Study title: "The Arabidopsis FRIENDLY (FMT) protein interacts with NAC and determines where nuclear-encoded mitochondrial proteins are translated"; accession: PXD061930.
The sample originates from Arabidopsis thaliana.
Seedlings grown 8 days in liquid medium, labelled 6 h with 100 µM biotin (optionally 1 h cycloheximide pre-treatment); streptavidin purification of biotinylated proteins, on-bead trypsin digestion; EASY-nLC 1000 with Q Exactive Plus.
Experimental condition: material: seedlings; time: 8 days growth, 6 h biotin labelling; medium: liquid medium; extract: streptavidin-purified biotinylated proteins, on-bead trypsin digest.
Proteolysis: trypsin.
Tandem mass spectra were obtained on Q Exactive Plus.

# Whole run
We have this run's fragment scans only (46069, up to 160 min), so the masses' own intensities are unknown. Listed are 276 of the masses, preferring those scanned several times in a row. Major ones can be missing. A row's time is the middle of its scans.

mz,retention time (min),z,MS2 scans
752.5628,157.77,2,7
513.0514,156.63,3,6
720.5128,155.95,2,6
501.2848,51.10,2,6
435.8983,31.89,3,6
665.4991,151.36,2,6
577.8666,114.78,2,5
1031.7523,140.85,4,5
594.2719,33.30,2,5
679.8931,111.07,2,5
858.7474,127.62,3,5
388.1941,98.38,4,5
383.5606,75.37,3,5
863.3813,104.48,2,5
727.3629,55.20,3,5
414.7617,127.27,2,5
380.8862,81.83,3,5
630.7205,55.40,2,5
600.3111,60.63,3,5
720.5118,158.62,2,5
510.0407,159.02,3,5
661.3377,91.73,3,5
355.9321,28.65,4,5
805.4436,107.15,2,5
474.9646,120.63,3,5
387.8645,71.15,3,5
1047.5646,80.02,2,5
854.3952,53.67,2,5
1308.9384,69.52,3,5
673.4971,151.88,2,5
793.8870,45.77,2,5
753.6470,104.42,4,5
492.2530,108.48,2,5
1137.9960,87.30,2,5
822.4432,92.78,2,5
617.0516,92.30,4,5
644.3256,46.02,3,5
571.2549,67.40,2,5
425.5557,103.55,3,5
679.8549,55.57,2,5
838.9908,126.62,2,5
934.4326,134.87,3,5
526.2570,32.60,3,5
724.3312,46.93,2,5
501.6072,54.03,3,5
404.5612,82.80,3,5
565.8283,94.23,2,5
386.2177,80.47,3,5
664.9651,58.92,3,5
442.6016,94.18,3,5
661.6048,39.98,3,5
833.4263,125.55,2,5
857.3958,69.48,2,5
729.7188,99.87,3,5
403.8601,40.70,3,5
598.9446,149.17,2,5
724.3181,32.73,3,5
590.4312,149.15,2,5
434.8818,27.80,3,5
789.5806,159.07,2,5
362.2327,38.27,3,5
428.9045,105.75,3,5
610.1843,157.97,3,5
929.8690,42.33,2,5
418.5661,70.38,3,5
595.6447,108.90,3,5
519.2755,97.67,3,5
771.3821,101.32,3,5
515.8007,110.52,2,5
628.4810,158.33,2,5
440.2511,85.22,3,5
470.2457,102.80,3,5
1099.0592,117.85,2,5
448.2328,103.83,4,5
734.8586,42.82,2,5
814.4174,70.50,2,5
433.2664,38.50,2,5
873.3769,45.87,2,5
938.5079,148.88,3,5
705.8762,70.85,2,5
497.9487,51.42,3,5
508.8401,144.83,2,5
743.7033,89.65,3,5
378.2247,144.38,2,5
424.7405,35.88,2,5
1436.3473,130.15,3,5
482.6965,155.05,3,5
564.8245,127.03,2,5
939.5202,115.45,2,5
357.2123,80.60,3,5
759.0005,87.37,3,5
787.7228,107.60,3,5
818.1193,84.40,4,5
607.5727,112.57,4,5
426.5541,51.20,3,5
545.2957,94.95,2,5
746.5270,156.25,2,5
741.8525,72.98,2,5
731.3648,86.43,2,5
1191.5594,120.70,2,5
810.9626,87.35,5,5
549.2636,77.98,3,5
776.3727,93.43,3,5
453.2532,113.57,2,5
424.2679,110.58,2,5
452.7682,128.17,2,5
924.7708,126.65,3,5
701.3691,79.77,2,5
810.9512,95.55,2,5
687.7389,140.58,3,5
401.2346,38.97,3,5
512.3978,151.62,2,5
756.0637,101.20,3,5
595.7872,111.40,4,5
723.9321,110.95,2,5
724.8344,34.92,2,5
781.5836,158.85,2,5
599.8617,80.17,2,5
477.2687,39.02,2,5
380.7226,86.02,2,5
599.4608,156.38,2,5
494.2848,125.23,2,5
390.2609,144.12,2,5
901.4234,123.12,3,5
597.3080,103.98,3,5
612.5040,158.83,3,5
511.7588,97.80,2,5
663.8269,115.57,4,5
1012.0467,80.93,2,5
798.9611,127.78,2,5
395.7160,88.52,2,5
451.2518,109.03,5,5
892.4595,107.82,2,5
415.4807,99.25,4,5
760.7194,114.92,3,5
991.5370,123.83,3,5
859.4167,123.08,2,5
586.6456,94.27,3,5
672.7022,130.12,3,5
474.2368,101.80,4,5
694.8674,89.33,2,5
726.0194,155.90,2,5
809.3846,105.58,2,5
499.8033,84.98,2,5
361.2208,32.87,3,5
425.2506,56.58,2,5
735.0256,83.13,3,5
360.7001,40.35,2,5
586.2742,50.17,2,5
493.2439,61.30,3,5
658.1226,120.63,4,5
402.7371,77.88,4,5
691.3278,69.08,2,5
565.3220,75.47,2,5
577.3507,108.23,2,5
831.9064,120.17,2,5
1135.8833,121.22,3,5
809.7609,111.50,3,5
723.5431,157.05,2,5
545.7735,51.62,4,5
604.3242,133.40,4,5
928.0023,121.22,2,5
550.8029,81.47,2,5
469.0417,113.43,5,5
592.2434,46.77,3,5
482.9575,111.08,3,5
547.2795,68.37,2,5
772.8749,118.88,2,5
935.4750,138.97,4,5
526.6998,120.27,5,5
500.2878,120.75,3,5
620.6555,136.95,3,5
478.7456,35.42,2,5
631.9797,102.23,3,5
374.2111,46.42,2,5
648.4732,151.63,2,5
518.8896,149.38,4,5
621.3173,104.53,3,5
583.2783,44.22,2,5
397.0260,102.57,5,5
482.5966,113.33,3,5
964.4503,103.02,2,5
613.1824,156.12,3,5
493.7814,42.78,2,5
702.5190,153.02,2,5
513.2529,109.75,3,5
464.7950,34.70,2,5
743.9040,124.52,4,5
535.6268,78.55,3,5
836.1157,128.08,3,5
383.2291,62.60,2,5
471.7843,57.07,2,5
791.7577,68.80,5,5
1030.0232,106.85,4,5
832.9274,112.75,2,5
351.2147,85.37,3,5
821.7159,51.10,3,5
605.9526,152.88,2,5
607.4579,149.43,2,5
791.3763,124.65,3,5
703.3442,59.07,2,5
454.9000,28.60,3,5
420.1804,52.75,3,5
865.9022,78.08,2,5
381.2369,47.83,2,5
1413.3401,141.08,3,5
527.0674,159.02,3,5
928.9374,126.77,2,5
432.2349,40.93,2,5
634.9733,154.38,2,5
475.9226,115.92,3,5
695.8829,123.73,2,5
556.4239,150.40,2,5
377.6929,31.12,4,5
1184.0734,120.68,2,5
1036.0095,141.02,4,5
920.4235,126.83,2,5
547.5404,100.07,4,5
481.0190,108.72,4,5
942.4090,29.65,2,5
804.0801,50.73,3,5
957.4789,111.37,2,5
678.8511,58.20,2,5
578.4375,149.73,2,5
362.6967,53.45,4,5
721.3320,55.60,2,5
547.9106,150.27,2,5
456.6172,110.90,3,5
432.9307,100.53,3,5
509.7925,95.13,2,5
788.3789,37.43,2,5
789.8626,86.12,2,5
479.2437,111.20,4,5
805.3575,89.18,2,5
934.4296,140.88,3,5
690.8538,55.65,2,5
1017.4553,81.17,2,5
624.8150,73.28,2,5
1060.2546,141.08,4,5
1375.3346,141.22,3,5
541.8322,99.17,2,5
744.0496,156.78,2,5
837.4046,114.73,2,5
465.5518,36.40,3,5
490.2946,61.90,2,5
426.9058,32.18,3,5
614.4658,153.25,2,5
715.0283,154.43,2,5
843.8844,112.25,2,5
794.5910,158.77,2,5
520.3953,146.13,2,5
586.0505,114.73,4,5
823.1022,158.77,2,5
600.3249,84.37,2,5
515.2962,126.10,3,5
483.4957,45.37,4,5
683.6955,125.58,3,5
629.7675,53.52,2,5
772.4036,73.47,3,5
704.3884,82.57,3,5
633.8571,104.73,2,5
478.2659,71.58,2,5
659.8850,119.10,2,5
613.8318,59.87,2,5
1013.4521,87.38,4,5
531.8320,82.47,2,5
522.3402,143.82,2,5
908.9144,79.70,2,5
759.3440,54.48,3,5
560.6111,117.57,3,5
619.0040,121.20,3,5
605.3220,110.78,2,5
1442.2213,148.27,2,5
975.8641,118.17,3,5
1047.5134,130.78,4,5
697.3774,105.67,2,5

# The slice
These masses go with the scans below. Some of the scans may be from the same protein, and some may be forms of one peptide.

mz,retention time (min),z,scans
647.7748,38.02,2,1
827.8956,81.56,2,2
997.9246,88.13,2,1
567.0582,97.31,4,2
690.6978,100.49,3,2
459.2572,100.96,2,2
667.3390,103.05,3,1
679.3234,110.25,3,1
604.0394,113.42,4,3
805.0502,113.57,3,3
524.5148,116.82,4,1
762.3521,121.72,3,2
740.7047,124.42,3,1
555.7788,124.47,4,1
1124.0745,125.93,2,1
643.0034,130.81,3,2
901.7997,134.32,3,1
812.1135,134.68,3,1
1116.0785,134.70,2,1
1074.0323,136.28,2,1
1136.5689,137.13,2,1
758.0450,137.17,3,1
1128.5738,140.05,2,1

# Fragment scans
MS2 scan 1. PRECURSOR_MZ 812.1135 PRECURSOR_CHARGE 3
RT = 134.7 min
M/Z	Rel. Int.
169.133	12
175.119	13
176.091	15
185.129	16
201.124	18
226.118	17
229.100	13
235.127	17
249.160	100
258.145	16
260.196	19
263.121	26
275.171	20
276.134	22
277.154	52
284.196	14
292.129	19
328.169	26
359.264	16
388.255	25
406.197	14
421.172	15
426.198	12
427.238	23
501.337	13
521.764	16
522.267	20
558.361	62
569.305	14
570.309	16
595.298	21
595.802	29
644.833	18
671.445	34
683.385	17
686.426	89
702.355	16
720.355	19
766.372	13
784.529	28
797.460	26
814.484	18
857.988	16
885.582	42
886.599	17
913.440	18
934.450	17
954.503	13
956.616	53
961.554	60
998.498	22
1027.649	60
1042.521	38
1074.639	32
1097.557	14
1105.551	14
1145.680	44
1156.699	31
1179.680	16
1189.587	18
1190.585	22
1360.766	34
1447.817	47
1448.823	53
Peaks accounted for:
249.160 → a_2
260.196 → y_2
277.154 → b_2
284.196 → internal VAL
328.169 → internal PMV
359.264 → y_3
406.197 → b_3
427.238 → internal PMVV
521.764 → b_9^2+
522.267 → b_9^2+ isotope
569.305 → internal PPQFV
570.309 → internal PPQFV isotope
595.298 → b_10^2+
595.802 → b_10^2+ isotope
644.833 → b_11^2+
686.426 → y_6
720.355 → b_6
797.460 → y_7-NH3
814.484 → y_7
961.554 → y_8
1042.521 → b_9
1074.639 → y_9
1145.680 → y_10
1189.587 → b_10
1190.585 → b_10 isotope
Suggested sequence: IYEGKEPPQFVALFQPMVVLK as its M+1 isotope (confidence 0.99)
Protein: Villin-2 (VLN2, O81644)

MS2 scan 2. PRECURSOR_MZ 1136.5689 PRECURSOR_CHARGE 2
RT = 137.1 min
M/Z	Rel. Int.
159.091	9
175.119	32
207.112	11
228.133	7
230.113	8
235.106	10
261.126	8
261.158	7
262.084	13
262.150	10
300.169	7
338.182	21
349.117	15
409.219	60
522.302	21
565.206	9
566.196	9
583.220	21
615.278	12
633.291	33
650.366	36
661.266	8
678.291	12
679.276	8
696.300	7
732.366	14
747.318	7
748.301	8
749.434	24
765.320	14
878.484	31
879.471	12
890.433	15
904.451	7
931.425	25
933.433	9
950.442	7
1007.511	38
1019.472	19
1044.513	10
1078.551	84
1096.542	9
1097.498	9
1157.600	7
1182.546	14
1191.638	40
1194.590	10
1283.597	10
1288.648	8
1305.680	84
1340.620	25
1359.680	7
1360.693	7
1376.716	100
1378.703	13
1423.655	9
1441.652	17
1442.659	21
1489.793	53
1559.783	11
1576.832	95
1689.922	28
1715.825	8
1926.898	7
Peaks accounted for:
175.119 → y_1
207.112 → a_2
228.133 → internal NL
235.106 → b_2
261.126 → internal M[+15.9949]L
262.084 → internal NM[+15.9949]
338.182 → y_2
349.117 → internal SNM[+15.9949]
409.219 → y_3
522.302 → y_4
565.206 → b_5-H2O
566.196 → b_5-NH3
583.220 → b_5
650.366 → y_5
678.291 → b_6-H2O
679.276 → b_6-NH3
696.300 → b_6
749.434 → y_6
765.320 → b_7-H2O
878.484 → y_7
950.442 → b_9-NH3
1007.511 → y_8
1078.551 → y_9
1191.638 → y_10
1194.590 → b_11
1288.648 → y_11-NH3
1305.680 → y_11
1359.680 → y_12-NH3
1360.693 → y_12-NH3 isotope
1376.716 → y_12
1489.793 → y_13
1559.783 → y_14-NH3
1576.832 → y_14
1689.922 → y_15
Suggested sequence: SFSNM[+15.9949]LSLANLAEEVQIAYR (confidence 0.99)
Protein: Phosphoenolpyruvate carboxylase 2 (PPC2, Q5GM68)

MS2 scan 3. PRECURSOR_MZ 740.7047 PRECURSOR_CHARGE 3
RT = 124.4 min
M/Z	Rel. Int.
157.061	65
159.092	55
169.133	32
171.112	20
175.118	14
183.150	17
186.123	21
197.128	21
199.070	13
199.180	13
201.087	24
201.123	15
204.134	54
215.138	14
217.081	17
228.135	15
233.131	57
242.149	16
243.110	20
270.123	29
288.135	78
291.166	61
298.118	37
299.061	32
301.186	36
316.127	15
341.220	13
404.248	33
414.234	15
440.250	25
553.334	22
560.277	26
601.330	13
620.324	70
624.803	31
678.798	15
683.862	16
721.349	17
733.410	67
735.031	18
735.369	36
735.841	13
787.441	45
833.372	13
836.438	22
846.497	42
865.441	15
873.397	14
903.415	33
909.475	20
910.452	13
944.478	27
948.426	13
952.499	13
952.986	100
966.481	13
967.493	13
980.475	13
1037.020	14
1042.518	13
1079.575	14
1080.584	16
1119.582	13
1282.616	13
Peaks accounted for:
159.092 → immonium W
186.123 → y_2-H2O
199.070 → internal SE-H2O
201.123 → internal LS
204.134 → y_2
217.081 → internal SE
288.135 → a_2
291.166 → y_3
298.118 → b_2-H2O
316.127 → b_2
404.248 → y_4
620.324 → y_6
678.798 → b_10-H2O^2+
733.410 → y_7
735.031 → precursor-NH3^3+
735.369 → precursor-NH3^3+ isotope
735.841 → b_11-NH3^2+
787.441 → y_13^2+
836.438 → y_14-NH3^2+
846.497 → y_8
909.475 → y_15^2+
944.478 → y_16-NH3^2+
952.986 → y_16^2+
1037.020 → y_17-H2O^2+
Suggested sequence: EWSEDKRQEWLLSELSGK (confidence 0.99)
Protein: Phosphoenolpyruvate carboxylase 2 (PPC2, Q5GM68)

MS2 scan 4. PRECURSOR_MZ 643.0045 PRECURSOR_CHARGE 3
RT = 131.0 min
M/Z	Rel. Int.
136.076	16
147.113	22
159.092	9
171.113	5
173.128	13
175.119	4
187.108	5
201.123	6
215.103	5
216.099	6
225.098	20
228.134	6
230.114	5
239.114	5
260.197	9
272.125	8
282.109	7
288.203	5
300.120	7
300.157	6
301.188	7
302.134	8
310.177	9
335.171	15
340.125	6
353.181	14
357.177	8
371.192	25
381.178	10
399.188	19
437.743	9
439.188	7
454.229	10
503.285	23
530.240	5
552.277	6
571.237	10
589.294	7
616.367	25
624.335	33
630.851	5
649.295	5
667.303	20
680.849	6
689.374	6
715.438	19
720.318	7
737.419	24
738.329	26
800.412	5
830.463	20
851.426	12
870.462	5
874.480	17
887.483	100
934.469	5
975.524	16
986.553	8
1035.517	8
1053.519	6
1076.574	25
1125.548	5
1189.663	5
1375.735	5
Peaks accounted for:
136.076 → immonium Y
147.113 → y_1
171.113 → internal LG
187.108 → internal DV-CO
215.103 → internal DV
225.098 → b_2
228.134 → internal GIG
239.114 → internal TH
300.157 → internal LDA
302.134 → internal SDV
310.177 → y_2
340.125 → b_3
437.743 → y_8^2+
454.229 → y_4
552.277 → b_5
624.335 → y_6
630.851 → y_12^2+
649.295 → b_6-H2O
667.303 → b_6
680.849 → b_13^2+
737.419 → y_7
800.412 → b_16-H2O^2+
851.426 → b_8
874.480 → y_8
934.469 → b_9-H2O
975.524 → y_9
1035.517 → b_10-H2O
1053.519 → b_10
1076.574 → y_10
1189.663 → y_11
Suggested sequence: HSDVLDAITTHLGIGSYK (confidence 0.99)
Protein: Phosphoenolpyruvate carboxylase 2 (PPC2, Q5GM68)

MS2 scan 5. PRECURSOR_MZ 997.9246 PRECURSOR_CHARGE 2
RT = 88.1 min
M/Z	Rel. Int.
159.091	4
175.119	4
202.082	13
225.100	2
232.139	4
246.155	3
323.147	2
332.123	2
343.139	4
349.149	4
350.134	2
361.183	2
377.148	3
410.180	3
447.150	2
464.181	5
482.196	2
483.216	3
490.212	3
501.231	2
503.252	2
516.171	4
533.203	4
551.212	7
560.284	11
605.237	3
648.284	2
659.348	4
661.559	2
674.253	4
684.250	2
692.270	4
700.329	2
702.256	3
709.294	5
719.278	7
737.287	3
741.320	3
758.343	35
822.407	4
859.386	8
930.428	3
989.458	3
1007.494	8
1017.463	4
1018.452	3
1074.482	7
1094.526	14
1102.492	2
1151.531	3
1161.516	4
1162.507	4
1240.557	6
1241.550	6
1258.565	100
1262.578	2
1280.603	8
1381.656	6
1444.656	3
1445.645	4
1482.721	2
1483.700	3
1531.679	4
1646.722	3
Peaks accounted for:
159.091 → immonium W
175.119 → y_1
202.082 → b_2
232.139 → y_2
332.123 → b_3-NH3
349.149 → b_3
350.134 → internal FDS
361.183 → y_3
377.148 → internal NFD
447.150 → b_4-NH3
464.181 → b_4
501.231 → internal PSGSAT
533.203 → b_5-H2O
551.212 → b_5
709.294 → a_6
719.278 → b_6-H2O
737.287 → b_6
741.320 → y_7-NH3
758.343 → y_7
859.386 → y_8
930.428 → y_9
1017.463 → y_10
1074.482 → y_11
1161.516 → y_12
1240.557 → y_13-H2O
1241.550 → y_13-NH3
1258.565 → y_13
1444.656 → y_14
1531.679 → y_15
1646.722 → y_16
Suggested sequence: SNFDSWPSGSATPGNEEGR (confidence 0.99)
Protein: Villin-2 (VLN2, O81644)

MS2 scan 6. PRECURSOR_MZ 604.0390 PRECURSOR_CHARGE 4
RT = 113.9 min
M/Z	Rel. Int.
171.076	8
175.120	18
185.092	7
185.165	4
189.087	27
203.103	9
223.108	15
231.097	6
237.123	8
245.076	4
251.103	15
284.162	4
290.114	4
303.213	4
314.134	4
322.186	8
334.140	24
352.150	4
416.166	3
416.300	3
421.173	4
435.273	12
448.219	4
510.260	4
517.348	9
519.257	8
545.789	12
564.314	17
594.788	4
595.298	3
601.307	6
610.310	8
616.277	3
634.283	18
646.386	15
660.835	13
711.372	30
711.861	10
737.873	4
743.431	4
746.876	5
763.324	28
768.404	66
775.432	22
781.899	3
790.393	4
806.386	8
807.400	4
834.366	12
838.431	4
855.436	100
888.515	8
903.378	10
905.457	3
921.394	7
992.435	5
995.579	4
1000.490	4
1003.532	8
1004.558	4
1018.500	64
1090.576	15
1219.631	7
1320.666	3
Peaks accounted for:
175.120 → y_1
303.213 → y_2
334.140 → internal DFA
416.300 → y_3
448.219 → b_4
517.348 → y_4
519.257 → b_5
545.789 → y_9^2+
601.307 → y_10-H2O^2+
610.310 → y_10^2+
616.277 → b_6-H2O
634.283 → b_6
646.386 → y_5
660.835 → y_11^2+
737.873 → y_13-H2O^2+
746.876 → y_13^2+
763.324 → b_7
775.432 → y_6
790.393 → y_14^2+
834.366 → b_8
888.515 → y_7
903.378 → b_9-H2O
921.394 → b_9
992.435 → b_10
1003.532 → y_8
1090.576 → y_9
1219.631 → y_10
1320.666 → y_11
Suggested sequence: KGDFADEASATTESDIEETLKR (confidence 0.99)
Protein: Phosphoenolpyruvate carboxylase 2 (PPC2, Q5GM68)

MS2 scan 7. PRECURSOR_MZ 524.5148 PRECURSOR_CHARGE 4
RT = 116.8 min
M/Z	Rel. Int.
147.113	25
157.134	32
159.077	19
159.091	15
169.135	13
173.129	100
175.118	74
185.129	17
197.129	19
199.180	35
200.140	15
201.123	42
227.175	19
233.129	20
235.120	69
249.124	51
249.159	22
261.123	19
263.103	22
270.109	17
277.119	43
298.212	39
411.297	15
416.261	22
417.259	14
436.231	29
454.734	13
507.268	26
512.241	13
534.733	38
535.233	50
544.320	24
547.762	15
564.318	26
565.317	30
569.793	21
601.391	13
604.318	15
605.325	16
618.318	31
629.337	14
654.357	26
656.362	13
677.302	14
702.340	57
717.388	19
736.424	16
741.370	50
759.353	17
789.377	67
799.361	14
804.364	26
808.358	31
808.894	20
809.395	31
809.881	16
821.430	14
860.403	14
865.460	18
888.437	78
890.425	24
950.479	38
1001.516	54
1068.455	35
Peaks accounted for:
159.077 → b_2
175.118 → y_1
436.231 → y_3
507.268 → y_4
547.762 → b_10^2+
569.793 → y_9^2+
604.318 → b_11^2+
618.318 → y_10^2+
741.370 → y_6
860.403 → b_8
888.437 → y_7
1001.516 → y_8
Suggested sequence: ASSETIRDPHLFSFAFNR (confidence 0.99)
Protein: Villin-2 (VLN2, O81644)

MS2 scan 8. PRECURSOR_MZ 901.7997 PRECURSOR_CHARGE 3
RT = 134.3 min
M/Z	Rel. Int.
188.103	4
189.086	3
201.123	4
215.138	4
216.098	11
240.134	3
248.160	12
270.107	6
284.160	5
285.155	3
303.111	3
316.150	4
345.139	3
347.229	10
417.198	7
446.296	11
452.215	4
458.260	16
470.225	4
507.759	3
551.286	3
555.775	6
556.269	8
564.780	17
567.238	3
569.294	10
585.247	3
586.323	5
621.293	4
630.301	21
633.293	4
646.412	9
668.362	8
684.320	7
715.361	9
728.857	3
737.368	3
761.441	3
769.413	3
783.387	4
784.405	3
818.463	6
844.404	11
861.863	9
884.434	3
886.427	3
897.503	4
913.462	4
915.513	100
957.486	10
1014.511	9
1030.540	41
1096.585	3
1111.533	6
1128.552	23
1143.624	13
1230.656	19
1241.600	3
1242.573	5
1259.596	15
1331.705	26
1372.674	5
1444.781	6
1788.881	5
Peaks accounted for:
188.103 → a_2
189.086 → internal TS
201.123 → internal SL
215.138 → y_4-NH3^2+
216.098 → b_2
248.160 → y_2
270.107 → internal DPG
285.155 → internal LGN
303.111 → internal GNM
316.150 → internal SLD
345.139 → b_3
347.229 → y_3
417.198 → internal TSLD
446.296 → y_4
458.260 → y_9^2+
470.225 → internal PGDSI
507.759 → b_9^2+
555.775 → b_10-H2O^2+
556.269 → b_10-NH3^2+
564.780 → b_10^2+
569.294 → b_5-NH3
586.323 → b_5
621.293 → b_11-H2O^2+
630.301 → b_11^2+
646.412 → y_6
715.361 → b_6
728.857 → b_13-NH3^2+
737.368 → b_13^2+
761.441 → y_7
818.463 → y_8
844.404 → b_7
886.427 → b_16-NH3^2+
897.503 → y_9-H2O
915.513 → y_9
957.486 → b_8
1014.511 → b_9
1030.540 → y_10
1111.533 → b_10-NH3
1128.552 → b_10
1143.624 → y_11
1230.656 → y_12
1242.573 → b_11-NH3
1259.596 → b_11
1331.705 → y_13
1372.674 → b_12
1444.781 → y_14
1788.881 → b_16
Suggested sequence: NTEKLEELGNMLTSLDPGDSIVVTK (confidence 0.99)
Protein: Phosphoenolpyruvate carboxylase 2 (PPC2, Q5GM68)

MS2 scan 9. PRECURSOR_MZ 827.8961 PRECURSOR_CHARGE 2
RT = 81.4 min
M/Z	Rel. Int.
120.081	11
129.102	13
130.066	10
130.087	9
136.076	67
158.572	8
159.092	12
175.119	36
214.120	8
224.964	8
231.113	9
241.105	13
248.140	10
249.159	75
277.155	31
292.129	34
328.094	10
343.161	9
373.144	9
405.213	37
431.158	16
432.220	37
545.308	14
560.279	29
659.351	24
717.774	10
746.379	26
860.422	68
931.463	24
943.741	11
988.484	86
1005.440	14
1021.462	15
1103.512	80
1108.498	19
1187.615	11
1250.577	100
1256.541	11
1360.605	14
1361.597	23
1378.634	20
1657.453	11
Peaks accounted for:
120.081 → immonium F
136.076 → immonium Y
175.119 → y_1
249.159 → a_2
277.155 → b_2
292.129 → internal YQ
405.213 → b_3
432.220 → y_3
545.308 → y_4
659.351 → y_5
746.379 → y_6
860.422 → y_7
931.463 → y_8
988.484 → y_9
1103.512 → y_10
1250.577 → y_11
1361.597 → y_12-NH3
1378.634 → y_12
Suggested sequence: IYQFN[+0.9840]GANSNIQER (confidence 0.99)
Protein: Villin-2 (VLN2, O81644) (or a close relative)

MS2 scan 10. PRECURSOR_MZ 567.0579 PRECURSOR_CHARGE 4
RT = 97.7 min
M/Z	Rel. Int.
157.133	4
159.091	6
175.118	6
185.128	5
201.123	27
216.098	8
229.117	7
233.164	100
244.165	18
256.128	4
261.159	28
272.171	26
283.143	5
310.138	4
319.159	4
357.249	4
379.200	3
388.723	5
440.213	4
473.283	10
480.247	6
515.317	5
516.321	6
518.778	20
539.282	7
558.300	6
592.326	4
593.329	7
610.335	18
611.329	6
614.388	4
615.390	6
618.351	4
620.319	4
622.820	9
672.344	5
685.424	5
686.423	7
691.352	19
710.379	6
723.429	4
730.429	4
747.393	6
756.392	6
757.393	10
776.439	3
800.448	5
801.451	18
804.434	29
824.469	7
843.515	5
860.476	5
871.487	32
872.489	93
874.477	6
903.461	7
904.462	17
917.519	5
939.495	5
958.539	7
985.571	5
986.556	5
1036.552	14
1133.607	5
Peaks accounted for:
175.118 → y_1
256.128 → internal GPT
310.138 → internal PPD
473.283 → y_4
518.778 → y_9^2+
558.300 → b_12-NH3^2+
610.335 → y_5
620.319 → b_7
622.820 → y_11-NH3^2+
691.352 → b_8
723.429 → y_6
776.439 → a_9
804.434 → b_9
824.469 → y_7
871.487 → y_16-NH3^2+
917.519 → b_10
939.495 → y_8
1036.552 → y_9
1133.607 → y_10
Suggested sequence: GGGPTHLAILSQPPDTIHGQLR (confidence 0.99)
Protein: Phosphoenolpyruvate carboxylase 2 (PPC2, Q5GM68)
Apparently also in the isolation window: FIADAVASLPK, 2+, precursor 566.32. Ions: y_2 244.165, b_2 261.159, y_3 357.249, y_5 515.317, y_6 614.388, y_7 685.424, y_8 800.448

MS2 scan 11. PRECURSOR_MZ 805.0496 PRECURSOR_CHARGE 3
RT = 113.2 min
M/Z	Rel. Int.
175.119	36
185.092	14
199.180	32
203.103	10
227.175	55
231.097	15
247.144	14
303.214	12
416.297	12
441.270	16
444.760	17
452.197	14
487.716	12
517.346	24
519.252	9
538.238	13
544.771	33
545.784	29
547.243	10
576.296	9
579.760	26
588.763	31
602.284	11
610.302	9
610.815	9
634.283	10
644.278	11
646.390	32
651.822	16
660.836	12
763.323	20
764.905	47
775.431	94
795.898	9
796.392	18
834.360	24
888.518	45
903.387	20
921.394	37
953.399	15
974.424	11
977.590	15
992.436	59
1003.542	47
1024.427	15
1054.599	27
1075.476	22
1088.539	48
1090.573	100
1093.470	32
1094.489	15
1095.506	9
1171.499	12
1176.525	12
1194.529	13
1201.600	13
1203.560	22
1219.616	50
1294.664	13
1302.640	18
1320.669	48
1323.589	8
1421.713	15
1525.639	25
The same neutral mass as scan 6, in a different charge state. The peaks in common include that scan's y_7, y_8, y_9, y_9^2+, y_10, y_10^2+, y_11 and y_11^2+.
Peaks accounted for:
175.119 → y_1
185.092 → internal TT-H2O
203.103 → internal TT
231.097 → internal TE
303.214 → y_2
416.297 → y_3
444.760 → y_7^2+
452.197 → b_9-H2O^2+
487.716 → b_10-H2O^2+
517.346 → y_4
519.252 → b_5
538.238 → b_11-H2O^2+
545.784 → y_9^2+
547.243 → b_11^2+
588.763 → b_12-H2O^2+
610.302 → y_10^2+
634.283 → b_6
646.390 → y_5
651.822 → y_11-H2O^2+
660.836 → y_11^2+
763.323 → b_7
775.431 → y_6
834.360 → b_8
888.518 → y_7
903.387 → b_9-H2O
921.394 → b_9
974.424 → b_10-H2O
992.436 → b_10
1003.542 → y_8
1075.476 → b_11-H2O
1090.573 → y_9
1093.470 → b_11
1176.525 → b_12-H2O
1194.529 → b_12
1201.600 → y_10-H2O
1219.616 → y_10
1302.640 → y_11-H2O
1320.669 → y_11
1323.589 → b_13
1421.713 → y_12
1525.639 → b_15
Suggested sequence: KGDFADEASATTESDIEETLKR (confidence 0.99)
Protein: Phosphoenolpyruvate carboxylase 2 (PPC2, Q5GM68)

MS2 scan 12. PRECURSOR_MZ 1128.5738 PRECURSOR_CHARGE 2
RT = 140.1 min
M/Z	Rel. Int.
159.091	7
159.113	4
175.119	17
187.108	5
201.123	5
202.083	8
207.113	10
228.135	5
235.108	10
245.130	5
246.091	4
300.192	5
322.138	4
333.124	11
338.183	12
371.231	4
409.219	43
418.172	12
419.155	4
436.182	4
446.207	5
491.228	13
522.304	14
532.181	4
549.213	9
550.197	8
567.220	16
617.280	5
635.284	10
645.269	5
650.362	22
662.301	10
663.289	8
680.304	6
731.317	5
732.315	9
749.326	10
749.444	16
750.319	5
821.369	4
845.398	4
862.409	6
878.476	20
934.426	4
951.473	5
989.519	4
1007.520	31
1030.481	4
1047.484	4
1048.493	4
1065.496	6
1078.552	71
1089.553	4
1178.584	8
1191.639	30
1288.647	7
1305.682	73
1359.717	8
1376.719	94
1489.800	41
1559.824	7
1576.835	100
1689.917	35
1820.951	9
Compared with scan 2, this peptide measures about 15.99 Da lighter. The peaks in common include that scan's y_8, y_9, y_10, y_11, y_12, y_13, y_14 and y_15. Shifted by that mass: scan 2's b_5 to 567.220, b_6 to 680.304, b_11 to 1178.584.
Peaks accounted for:
175.119 → y_1
201.123 → internal LS
202.083 → internal SN
207.113 → a_2
228.135 → internal NL
235.108 → b_2
245.130 → internal ML
246.091 → internal NM
322.138 → b_3
333.124 → internal SNM
338.183 → y_2
409.219 → y_3
418.172 → b_4-H2O
419.155 → b_4-NH3
436.182 → b_4
446.207 → internal SNML
522.304 → y_4
549.213 → b_5-H2O
550.197 → b_5-NH3
567.220 → b_5
650.362 → y_5
662.301 → b_6-H2O
663.289 → b_6-NH3
680.304 → b_6
749.326 → b_7-H2O
750.319 → b_7-NH3
862.409 → b_8-H2O
878.476 → y_7
934.426 → b_9-NH3
1007.520 → y_8
1047.484 → b_10-H2O
1048.493 → b_10-H2O isotope
1065.496 → b_10
1078.552 → y_9
1178.584 → b_11
1191.639 → y_10
1288.647 → y_11-NH3
1305.682 → y_11
1376.719 → y_12
1489.800 → y_13
1559.824 → y_14-NH3
1576.835 → y_14
1689.917 → y_15
1820.951 → y_16
Suggested sequence: SFSNMLSLANLAEEVQIAYR (confidence 0.99)
Protein: Phosphoenolpyruvate carboxylase 2 (PPC2, Q5GM68)

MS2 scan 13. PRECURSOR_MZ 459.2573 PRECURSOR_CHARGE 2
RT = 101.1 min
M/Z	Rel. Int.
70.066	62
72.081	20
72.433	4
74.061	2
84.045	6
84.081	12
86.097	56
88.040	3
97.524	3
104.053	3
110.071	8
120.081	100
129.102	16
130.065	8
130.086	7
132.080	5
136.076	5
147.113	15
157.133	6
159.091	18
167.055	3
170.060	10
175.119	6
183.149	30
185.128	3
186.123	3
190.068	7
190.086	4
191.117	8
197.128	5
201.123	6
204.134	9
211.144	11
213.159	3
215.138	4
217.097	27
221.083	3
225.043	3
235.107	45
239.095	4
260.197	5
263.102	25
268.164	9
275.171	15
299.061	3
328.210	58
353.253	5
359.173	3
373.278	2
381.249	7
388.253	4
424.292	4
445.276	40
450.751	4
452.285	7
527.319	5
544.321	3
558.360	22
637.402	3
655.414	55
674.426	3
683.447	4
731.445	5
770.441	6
Peaks accounted for:
70.066 → immonium P
84.081 → immonium K-NH3
86.097 → immonium L/I
88.040 → immonium D
120.081 → immonium F
129.102 → y_1-H2O
130.086 → y_1-NH3
147.113 → y_1
157.133 → internal LA-CO
183.149 → internal PL-CO
185.128 → internal LA
186.123 → y_2-H2O
204.134 → y_2
211.144 → internal PL
235.107 → a_2
263.102 → b_2
268.164 → internal PLG
275.171 → y_3
328.210 → y_7^2+
381.249 → internal PLGL
388.253 → y_4
445.276 → y_5
452.285 → internal PLGLA
558.360 → y_6
655.414 → y_7
770.441 → y_8
Suggested sequence: FDPLGLAGK (confidence 0.99)
Protein: Chlorophyll a-b binding protein, chloroplastic (AN1_LOCUS1714, A0A654EA44)

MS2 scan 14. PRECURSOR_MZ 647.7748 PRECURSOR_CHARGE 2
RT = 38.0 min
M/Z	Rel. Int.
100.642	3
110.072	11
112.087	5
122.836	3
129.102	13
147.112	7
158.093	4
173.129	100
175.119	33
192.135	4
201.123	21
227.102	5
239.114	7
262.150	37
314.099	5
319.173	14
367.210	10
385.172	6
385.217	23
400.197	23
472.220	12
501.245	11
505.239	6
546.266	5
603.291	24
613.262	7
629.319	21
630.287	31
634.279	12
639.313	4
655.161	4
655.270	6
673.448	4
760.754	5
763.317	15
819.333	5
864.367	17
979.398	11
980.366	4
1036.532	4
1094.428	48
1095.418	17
Peaks accounted for:
112.087 → immonium R-NH3
158.093 → y_1-NH3
173.129 → a_2
175.119 → y_1
201.123 → b_2
262.150 → y_2
319.173 → y_3
505.239 → y_5
634.279 → y_6
763.317 → y_7
864.367 → y_8
979.398 → y_9
1094.428 → y_10
Suggested sequence: SIDDTEEADGSR (confidence 0.99)
Protein: Autophagy protein 5 (ATG5, Q9FFI2)

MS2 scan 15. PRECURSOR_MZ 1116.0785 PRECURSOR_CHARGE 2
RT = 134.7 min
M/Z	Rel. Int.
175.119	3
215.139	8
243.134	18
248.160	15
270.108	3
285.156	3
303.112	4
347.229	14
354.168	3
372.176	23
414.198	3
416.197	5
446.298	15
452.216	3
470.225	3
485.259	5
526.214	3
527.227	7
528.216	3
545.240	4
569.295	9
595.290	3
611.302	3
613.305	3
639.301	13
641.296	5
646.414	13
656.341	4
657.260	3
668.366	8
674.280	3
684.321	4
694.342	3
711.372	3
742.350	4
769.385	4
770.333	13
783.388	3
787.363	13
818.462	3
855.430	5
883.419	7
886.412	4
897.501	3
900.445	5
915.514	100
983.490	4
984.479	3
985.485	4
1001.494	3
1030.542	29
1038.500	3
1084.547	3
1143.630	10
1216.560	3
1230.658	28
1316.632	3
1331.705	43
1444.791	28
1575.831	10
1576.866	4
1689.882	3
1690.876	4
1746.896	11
Compared with scan 8, this peptide measures about 472.23 Da lighter. Shared peaks include scan 8's y_6, y_8, y_9, y_10, y_11, y_12, y_13 and y_14. Shifted by that mass: scan 8's b_7 to 372.176 (b_3 here), b_8 to 485.259 (b_4 here), b_11 to 787.363 (b_7 here), b_12 to 900.445 (b_8 here), b_16 to 1316.632 (b_12 here).
Peaks accounted for:
215.139 → a_2
243.134 → b_2
248.160 → y_2
270.108 → internal DPG
285.156 → internal LGN
303.112 → internal GNM
347.229 → y_3
354.168 → b_3-H2O
372.176 → b_3
414.198 → internal ELGN
416.197 → internal LGNM
446.298 → y_4
470.225 → internal PGDSI
485.259 → b_4
569.295 → internal PGDSIV
639.301 → b_6-NH3
646.414 → y_6
770.333 → b_7-NH3
787.363 → b_7
818.462 → y_8
883.419 → b_8-NH3
897.501 → y_9-H2O
900.445 → b_8
915.514 → y_9
983.490 → b_9-H2O
984.479 → b_9-NH3
1001.494 → b_9
1030.542 → y_10
1143.630 → y_11
1230.658 → y_12
1316.632 → b_12
1331.705 → y_13
1444.791 → y_14
1575.831 → y_15
1689.882 → y_16
1690.876 → y_16 isotope
1746.896 → y_17
Suggested sequence: LEELGNMLTSLDPGDSIVVTK (confidence 0.99)
Protein: Phosphoenolpyruvate carboxylase 2 (PPC2, Q5GM68)

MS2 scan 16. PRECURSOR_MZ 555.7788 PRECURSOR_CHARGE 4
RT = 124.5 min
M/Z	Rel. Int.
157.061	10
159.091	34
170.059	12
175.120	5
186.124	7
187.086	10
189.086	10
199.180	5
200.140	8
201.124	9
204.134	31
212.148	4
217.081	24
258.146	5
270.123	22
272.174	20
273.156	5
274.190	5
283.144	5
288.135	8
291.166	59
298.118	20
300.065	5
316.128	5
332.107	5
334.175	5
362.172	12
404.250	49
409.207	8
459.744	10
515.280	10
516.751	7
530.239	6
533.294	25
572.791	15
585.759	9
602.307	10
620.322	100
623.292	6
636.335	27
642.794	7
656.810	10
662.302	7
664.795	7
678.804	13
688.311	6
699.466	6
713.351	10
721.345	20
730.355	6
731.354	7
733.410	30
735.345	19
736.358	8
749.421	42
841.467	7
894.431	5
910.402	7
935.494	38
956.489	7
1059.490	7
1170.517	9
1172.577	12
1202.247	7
Same neutral mass as scan 3, in a different charge state and at about the same time. Shared peaks include that scan's b_2, y_2, y_3, y_4, y_6 and y_7.
Peaks accounted for:
159.091 → immonium W
186.124 → y_2-H2O
189.086 → internal SE-CO
201.124 → internal LS
204.134 → y_2
217.081 → internal SE
258.146 → y_5-H2O^2+
273.156 → y_3-H2O
288.135 → a_2
291.166 → y_3
298.118 → b_2-H2O
316.128 → b_2
332.107 → internal SED
404.250 → y_4
515.280 → y_5-H2O
530.239 → b_8^2+
533.294 → y_5
572.791 → y_10-NH3^2+
585.759 → b_9-H2O^2+
602.307 → y_6-H2O
620.322 → y_6
636.335 → y_11-H2O^2+
678.804 → b_10-H2O^2+
733.410 → y_7
735.345 → b_11-H2O^2+
1059.490 → b_8
1170.517 → b_9-H2O
Suggested sequence: EWSEDKRQEWLLSELSGK (confidence 0.90)
Protein: Phosphoenolpyruvate carboxylase 2 (PPC2, Q5GM68)

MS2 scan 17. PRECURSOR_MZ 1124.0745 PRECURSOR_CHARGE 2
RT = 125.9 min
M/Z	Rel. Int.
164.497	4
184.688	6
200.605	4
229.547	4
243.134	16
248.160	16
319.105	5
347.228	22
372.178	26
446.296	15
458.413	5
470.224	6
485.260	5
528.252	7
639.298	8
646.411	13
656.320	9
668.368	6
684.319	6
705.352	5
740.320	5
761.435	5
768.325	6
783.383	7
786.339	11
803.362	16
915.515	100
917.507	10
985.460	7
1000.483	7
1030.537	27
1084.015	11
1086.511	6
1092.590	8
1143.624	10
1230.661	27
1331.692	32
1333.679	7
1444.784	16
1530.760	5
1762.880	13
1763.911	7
Relative to scan 15, the neutral mass is about 15.99 Da heavier. Shared peaks include that scan's y_4, y_6, y_9, y_10, y_11, y_12, y_13 and y_14. Moved by the same mass: scan 15's b_7 to 803.362, y_17 to 1762.880.
Peaks accounted for:
243.134 → b_2
248.160 → y_2
319.105 → internal GNM[+15.9949]
347.228 → y_3
372.178 → b_3
446.296 → y_4
470.224 → internal PGDSI
485.260 → b_4
639.298 → b_6-NH3
646.411 → y_6
656.320 → b_6
761.435 → y_7
786.339 → b_7-NH3
803.362 → b_7
915.515 → y_9
1030.537 → y_10
1086.511 → b_10-H2O
1143.624 → y_11
1230.661 → y_12
1331.692 → y_13
1444.784 → y_14
1762.880 → y_17
Suggested sequence: LEELGNM[+15.9949]LTSLDPGDSIVVTK (confidence 0.99)
Protein: Phosphoenolpyruvate carboxylase 2 (PPC2, Q5GM68)

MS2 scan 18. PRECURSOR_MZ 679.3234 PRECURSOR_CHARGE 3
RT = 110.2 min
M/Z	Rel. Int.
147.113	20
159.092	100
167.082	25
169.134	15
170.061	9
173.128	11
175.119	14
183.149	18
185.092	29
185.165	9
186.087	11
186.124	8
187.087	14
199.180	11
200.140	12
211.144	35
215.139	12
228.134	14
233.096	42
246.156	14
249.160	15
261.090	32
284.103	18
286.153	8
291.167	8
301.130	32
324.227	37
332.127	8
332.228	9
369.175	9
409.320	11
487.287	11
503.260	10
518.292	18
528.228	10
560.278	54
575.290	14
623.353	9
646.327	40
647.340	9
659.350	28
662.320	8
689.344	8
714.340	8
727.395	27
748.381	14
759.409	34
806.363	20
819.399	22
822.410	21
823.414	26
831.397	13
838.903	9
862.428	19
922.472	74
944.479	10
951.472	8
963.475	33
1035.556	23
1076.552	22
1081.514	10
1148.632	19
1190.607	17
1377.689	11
Peaks accounted for:
147.113 → y_1
159.092 → immonium W
233.096 → a_2
261.090 → b_2
332.228 → y_3
518.292 → y_5
528.228 → b_4-H2O
647.340 → y_6
748.381 → y_7
838.903 → y_14^2+
862.428 → y_8
963.475 → y_9
1076.552 → y_10
1190.607 → y_11
Suggested sequence: EMVWNWNLTNTEGEGKK (confidence 0.99)
Protein: Molybdenum cofactor sulfurase family protein (T19K24.17, O48588)
Apparently also in the isolation window: LPLIYLAANSGAR, 2+, precursor 679.89. Ions: y_1 175.119, b_2 211.144, y_2 246.156, b_3 324.227, y_6 575.290, y_7 646.327, y_8 759.409, y_9 922.472, y_10 1035.556

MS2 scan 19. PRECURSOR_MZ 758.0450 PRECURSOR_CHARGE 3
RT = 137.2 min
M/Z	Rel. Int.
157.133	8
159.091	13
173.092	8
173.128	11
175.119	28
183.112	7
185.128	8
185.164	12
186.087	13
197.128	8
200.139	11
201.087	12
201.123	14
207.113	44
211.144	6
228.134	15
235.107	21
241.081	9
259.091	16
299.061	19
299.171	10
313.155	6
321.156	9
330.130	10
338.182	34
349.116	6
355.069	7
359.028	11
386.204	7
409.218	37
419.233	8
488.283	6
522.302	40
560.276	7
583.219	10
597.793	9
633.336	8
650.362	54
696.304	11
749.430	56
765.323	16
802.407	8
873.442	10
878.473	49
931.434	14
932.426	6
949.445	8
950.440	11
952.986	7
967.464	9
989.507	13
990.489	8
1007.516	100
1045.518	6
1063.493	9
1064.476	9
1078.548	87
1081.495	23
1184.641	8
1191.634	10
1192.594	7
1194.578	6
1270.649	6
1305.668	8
Same neutral mass as scan 2, in a different charge state and at about the same time. The peaks in common include that scan's y_4, y_5, y_6, y_7, y_8, y_9, y_10 and y_11.
Peaks accounted for:
157.133 → internal LA-CO
173.092 → internal AE-CO
173.128 → internal LS-CO
175.119 → y_1
183.112 → internal LS-H2O
185.128 → internal LA
186.087 → internal AN
200.139 → internal NL-CO
201.087 → internal AE
201.123 → internal LS
207.113 → a_2
228.134 → internal NL
235.107 → b_2
241.081 → internal EE-H2O
259.091 → internal EE
299.171 → internal LAN
321.156 → y_2-NH3
330.130 → internal AEE
338.182 → y_2
349.116 → internal SNM[+15.9949]
386.204 → internal SLAN
409.218 → y_3
522.302 → y_4
583.219 → b_5
633.336 → y_5-NH3
650.362 → y_5
696.304 → b_6
749.430 → y_6
765.323 → b_7-H2O
878.473 → y_7
949.445 → b_9-H2O
967.464 → b_9
989.507 → y_8-H2O
990.489 → y_8-NH3
1007.516 → y_8
1063.493 → b_10-H2O
1064.476 → b_10-NH3
1078.548 → y_9
1081.495 → b_10
1191.634 → y_10
1194.578 → b_11
1305.668 → y_11
Suggested sequence: SFSNM[+15.9949]LSLANLAEEVQIAYR (confidence 0.99)
Protein: Phosphoenolpyruvate carboxylase 2 (PPC2, Q5GM68)

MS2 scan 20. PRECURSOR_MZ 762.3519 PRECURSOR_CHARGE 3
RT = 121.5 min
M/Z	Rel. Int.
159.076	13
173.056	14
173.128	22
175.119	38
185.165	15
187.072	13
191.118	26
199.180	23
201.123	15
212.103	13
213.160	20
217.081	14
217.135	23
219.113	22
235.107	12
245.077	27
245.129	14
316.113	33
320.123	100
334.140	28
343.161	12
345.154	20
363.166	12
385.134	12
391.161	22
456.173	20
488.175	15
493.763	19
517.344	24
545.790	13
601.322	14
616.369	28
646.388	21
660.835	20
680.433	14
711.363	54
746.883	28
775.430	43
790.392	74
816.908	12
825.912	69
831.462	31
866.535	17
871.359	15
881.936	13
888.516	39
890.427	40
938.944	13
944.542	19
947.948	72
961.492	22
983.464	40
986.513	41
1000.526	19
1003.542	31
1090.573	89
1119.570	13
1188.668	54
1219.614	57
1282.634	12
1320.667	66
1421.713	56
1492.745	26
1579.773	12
Compared with scan 6, this peptide measures about 128.09 Da lighter. Recurring here: that scan's y_8, y_9, y_9^2+, y_10, y_11, y_11^2+, y_13^2+ and y_14^2+. Moved by the same mass: scan 6's b_4 to 320.123 (b_3 here), b_5 to 391.161 (b_4 here).
Peaks accounted for:
159.076 → internal AS
173.056 → b_2
175.119 → y_1
187.072 → internal AD
191.118 → internal FA-CO
217.081 → internal ES
219.113 → internal FA
245.077 → internal DE
316.113 → internal ADE
320.123 → b_3
334.140 → internal DFA
363.166 → a_4
391.161 → b_4
488.175 → b_5-H2O
493.763 → y_8-NH3^2+
517.344 → y_4
545.790 → y_9^2+
646.388 → y_5
660.835 → y_11^2+
711.363 → y_12^2+
746.883 → y_13^2+
775.430 → y_6
790.392 → y_14^2+
816.908 → y_15-H2O^2+
825.912 → y_15^2+
888.516 → y_7
890.427 → y_16^2+
938.944 → y_17-H2O^2+
947.948 → y_17^2+
983.464 → y_18^2+
986.513 → y_8-NH3
1003.542 → y_8
1090.573 → y_9
1219.614 → y_10
1320.667 → y_11
1421.713 → y_12
1492.745 → y_13
1579.773 → y_14
Suggested sequence: GDFADEASATTESDIEETLKR (confidence 0.99)
Protein: Phosphoenolpyruvate carboxylase 2 (PPC2, Q5GM68)

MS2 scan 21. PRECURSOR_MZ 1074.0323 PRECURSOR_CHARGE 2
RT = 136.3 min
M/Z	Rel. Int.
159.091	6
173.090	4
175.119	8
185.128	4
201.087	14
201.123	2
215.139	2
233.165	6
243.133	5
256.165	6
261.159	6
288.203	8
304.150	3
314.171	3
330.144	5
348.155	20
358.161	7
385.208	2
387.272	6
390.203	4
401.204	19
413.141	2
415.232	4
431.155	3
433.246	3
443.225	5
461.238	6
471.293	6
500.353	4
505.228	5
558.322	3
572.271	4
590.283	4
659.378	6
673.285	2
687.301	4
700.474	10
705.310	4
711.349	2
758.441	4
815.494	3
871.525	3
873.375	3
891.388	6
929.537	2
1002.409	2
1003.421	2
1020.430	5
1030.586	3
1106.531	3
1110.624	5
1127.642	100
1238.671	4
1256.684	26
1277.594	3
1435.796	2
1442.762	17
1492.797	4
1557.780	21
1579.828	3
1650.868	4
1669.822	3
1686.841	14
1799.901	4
Peaks accounted for:
159.091 → immonium W
173.090 → a_2
175.119 → y_1
201.087 → b_2
201.123 → internal SL
215.139 → internal LE-CO
233.165 → internal FL-CO
243.133 → internal LE
261.159 → internal FL
288.203 → y_2
330.144 → b_3-H2O
348.155 → b_3
358.161 → internal LED
387.272 → y_3
390.203 → internal FLE
431.155 → internal EDW
433.246 → a_4
443.225 → b_4-H2O
461.238 → b_4
500.353 → y_4
505.228 → internal FLED
572.271 → b_5-H2O
590.283 → b_5
687.301 → b_6-H2O
700.474 → y_6
705.310 → b_6
815.494 → y_7
873.375 → b_7-H2O
891.388 → b_7
929.537 → y_8
1002.409 → b_8-H2O
1020.430 → b_8
1030.586 → y_9
1110.624 → y_10-NH3
1127.642 → y_10
1238.671 → y_11-H2O
1256.684 → y_11
1442.762 → y_12
1557.780 → y_13
1669.822 → y_14-NH3
1686.841 → y_14
1799.901 → y_15
Suggested sequence: EAFLEDWEPTNDSLLVIR (confidence 0.99)
Protein: Molybdenum cofactor sulfurase family protein (T19K24.17, O48588)

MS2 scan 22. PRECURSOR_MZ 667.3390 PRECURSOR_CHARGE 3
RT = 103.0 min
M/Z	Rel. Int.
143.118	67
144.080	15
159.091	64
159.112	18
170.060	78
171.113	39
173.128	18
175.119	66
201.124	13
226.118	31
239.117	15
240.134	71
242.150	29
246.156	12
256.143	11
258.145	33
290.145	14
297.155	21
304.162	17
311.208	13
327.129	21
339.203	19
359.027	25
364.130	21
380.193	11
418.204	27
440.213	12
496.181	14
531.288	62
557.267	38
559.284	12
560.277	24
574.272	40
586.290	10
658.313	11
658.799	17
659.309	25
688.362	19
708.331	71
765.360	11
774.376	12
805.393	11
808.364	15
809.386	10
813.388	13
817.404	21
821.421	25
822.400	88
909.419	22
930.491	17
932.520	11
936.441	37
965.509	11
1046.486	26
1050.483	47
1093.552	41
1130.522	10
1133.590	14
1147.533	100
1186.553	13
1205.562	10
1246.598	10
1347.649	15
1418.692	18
Peaks accounted for:
143.118 → a_2
159.091 → immonium W
171.113 → b_2
173.128 → internal IS-CO
175.119 → y_1
201.124 → internal IS
226.118 → internal PQ
240.134 → b_3-H2O
258.145 → b_3
290.145 → y_2
297.155 → internal PQA
339.203 → b_4-H2O
574.272 → y_9^2+
765.360 → y_13-NH3^2+
808.364 → y_6
813.388 → y_14-H2O^2+
822.400 → y_14^2+
909.419 → y_7
1046.486 → y_8
1130.522 → y_9-NH3
1147.533 → y_9
1246.598 → y_10
1347.649 → y_11
1418.692 → y_12
Suggested sequence: GISVPQATVTHTGFQWDR (confidence 0.99)
Protein: Molybdenum cofactor sulfurase family protein (T19K24.17, O48588)
Apparently also in the isolation window: LQYLEGVIDER, 2+, precursor 667.85. Ions: b_2 242.150, y_2 304.162, y_6 688.362, y_7 817.404, y_8 930.491, y_9 1093.552

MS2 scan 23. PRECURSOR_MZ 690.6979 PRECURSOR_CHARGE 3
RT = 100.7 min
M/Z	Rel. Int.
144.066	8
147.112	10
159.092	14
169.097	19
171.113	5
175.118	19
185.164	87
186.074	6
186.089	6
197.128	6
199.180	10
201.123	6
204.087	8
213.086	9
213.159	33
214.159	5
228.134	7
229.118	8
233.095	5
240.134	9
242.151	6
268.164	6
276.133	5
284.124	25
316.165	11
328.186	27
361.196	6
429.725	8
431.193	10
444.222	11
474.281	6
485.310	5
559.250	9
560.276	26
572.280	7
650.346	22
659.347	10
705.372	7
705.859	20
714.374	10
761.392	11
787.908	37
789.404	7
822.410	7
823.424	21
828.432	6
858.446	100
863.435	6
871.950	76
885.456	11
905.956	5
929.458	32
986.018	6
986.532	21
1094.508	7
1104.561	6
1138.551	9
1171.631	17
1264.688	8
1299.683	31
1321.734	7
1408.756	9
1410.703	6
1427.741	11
Peaks accounted for:
159.092 → immonium W
169.097 → internal PA
175.118 → y_1
185.164 → a_2
186.089 → internal QG
201.123 → internal LD-CO
213.086 → internal DP
213.159 → b_2
229.118 → internal LD
276.133 → internal FQ
284.124 → internal DPA
316.165 → internal PAF
328.186 → b_3
361.196 → y_2
429.725 → y_7^2+
431.193 → internal DPAF
444.222 → internal PAFQ
474.281 → y_3
572.280 → internal PAFQGA
650.346 → y_12^2+
705.372 → y_13-H2O^2+
705.859 → y_13-NH3^2+
714.374 → y_13^2+
761.392 → y_6
787.908 → y_14^2+
823.424 → y_15^2+
828.432 → b_8
858.446 → y_7
863.435 → y_16-NH3^2+
871.950 → y_16^2+
929.458 → y_17^2+
986.018 → y_18^2+
986.532 → y_8
1171.631 → y_10
1299.683 → y_12
1410.703 → y_13-NH3
1427.741 → y_13
Suggested sequence: VLDPAFQGAGQKPGTEIWR (confidence 0.99)
Protein: Villin-2 (VLN2, O81644)

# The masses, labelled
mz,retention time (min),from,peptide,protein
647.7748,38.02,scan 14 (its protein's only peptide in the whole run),SIDDTEEADGSR,ATG5 (rests on one peptide)
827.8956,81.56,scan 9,IYQFN[+0.9840]GANSNIQER,VLN2 (or a close relative)
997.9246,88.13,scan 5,SNFDSWPSGSATPGNEEGR,VLN2
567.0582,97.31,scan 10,GGGPTHLAILSQPPDTIHGQLR,PPC2
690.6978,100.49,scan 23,VLDPAFQGAGQKPGTEIWR,VLN2
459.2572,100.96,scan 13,FDPLGLAGK,"Chlorophyll a-b binding protein, chloroplastic (A0A654EA44)"
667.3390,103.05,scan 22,GISVPQATVTHTGFQWDR,T19K24.17
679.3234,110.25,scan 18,EMVWNWNLTNTEGEGKK,T19K24.17
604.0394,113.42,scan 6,KGDFADEASATTESDIEETLKR,PPC2
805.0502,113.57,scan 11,KGDFADEASATTESDIEETLKR,PPC2
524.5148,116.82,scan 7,ASSETIRDPHLFSFAFNR,VLN2
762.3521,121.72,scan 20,GDFADEASATTESDIEETLKR,PPC2
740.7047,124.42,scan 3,EWSEDKRQEWLLSELSGK,PPC2
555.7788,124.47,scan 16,EWSEDKRQEWLLSELSGK,PPC2
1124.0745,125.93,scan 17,LEELGNM[+15.9949]LTSLDPGDSIVVTK,PPC2
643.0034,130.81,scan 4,HSDVLDAITTHLGIGSYK,PPC2
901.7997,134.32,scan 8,NTEKLEELGNMLTSLDPGDSIVVTK,PPC2
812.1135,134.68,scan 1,IYEGKEPPQFVALFQPMVVLK as its M+1 isotope,VLN2
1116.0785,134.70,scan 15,LEELGNMLTSLDPGDSIVVTK,PPC2
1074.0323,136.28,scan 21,EAFLEDWEPTNDSLLVIR,T19K24.17
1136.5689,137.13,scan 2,SFSNM[+15.9949]LSLANLAEEVQIAYR,PPC2
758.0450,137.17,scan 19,SFSNM[+15.9949]LSLANLAEEVQIAYR,PPC2
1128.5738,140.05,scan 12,SFSNMLSLANLAEEVQIAYR,PPC2

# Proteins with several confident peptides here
- Scans 1, 5, 7, 9 and 23: 5 peptides of Villin-2 (VLN2, O81644). These scans cover residues 5-23, 174-187, 337-355, 472-492 and 613-630 of its 976 residues. 1 of the peptides could also come from a close relative.
- Scans 2, 3, 4, 6, 8, 10, 11, 12, 15, 16, 17, 19 and 20: 8 peptides of Phosphoenolpyruvate carboxylase 2 (PPC2, Q5GM68). These scans cover residues 72-116, 124-145, 455-490 and 641-662 of its 963 residues.
- Scans 18, 21 and 22: 3 peptides of Molybdenum cofactor sulfurase family protein (T19K24.17, O48588). These scans cover residues 20-37, 67-84 and 270-286 of its 308 residues.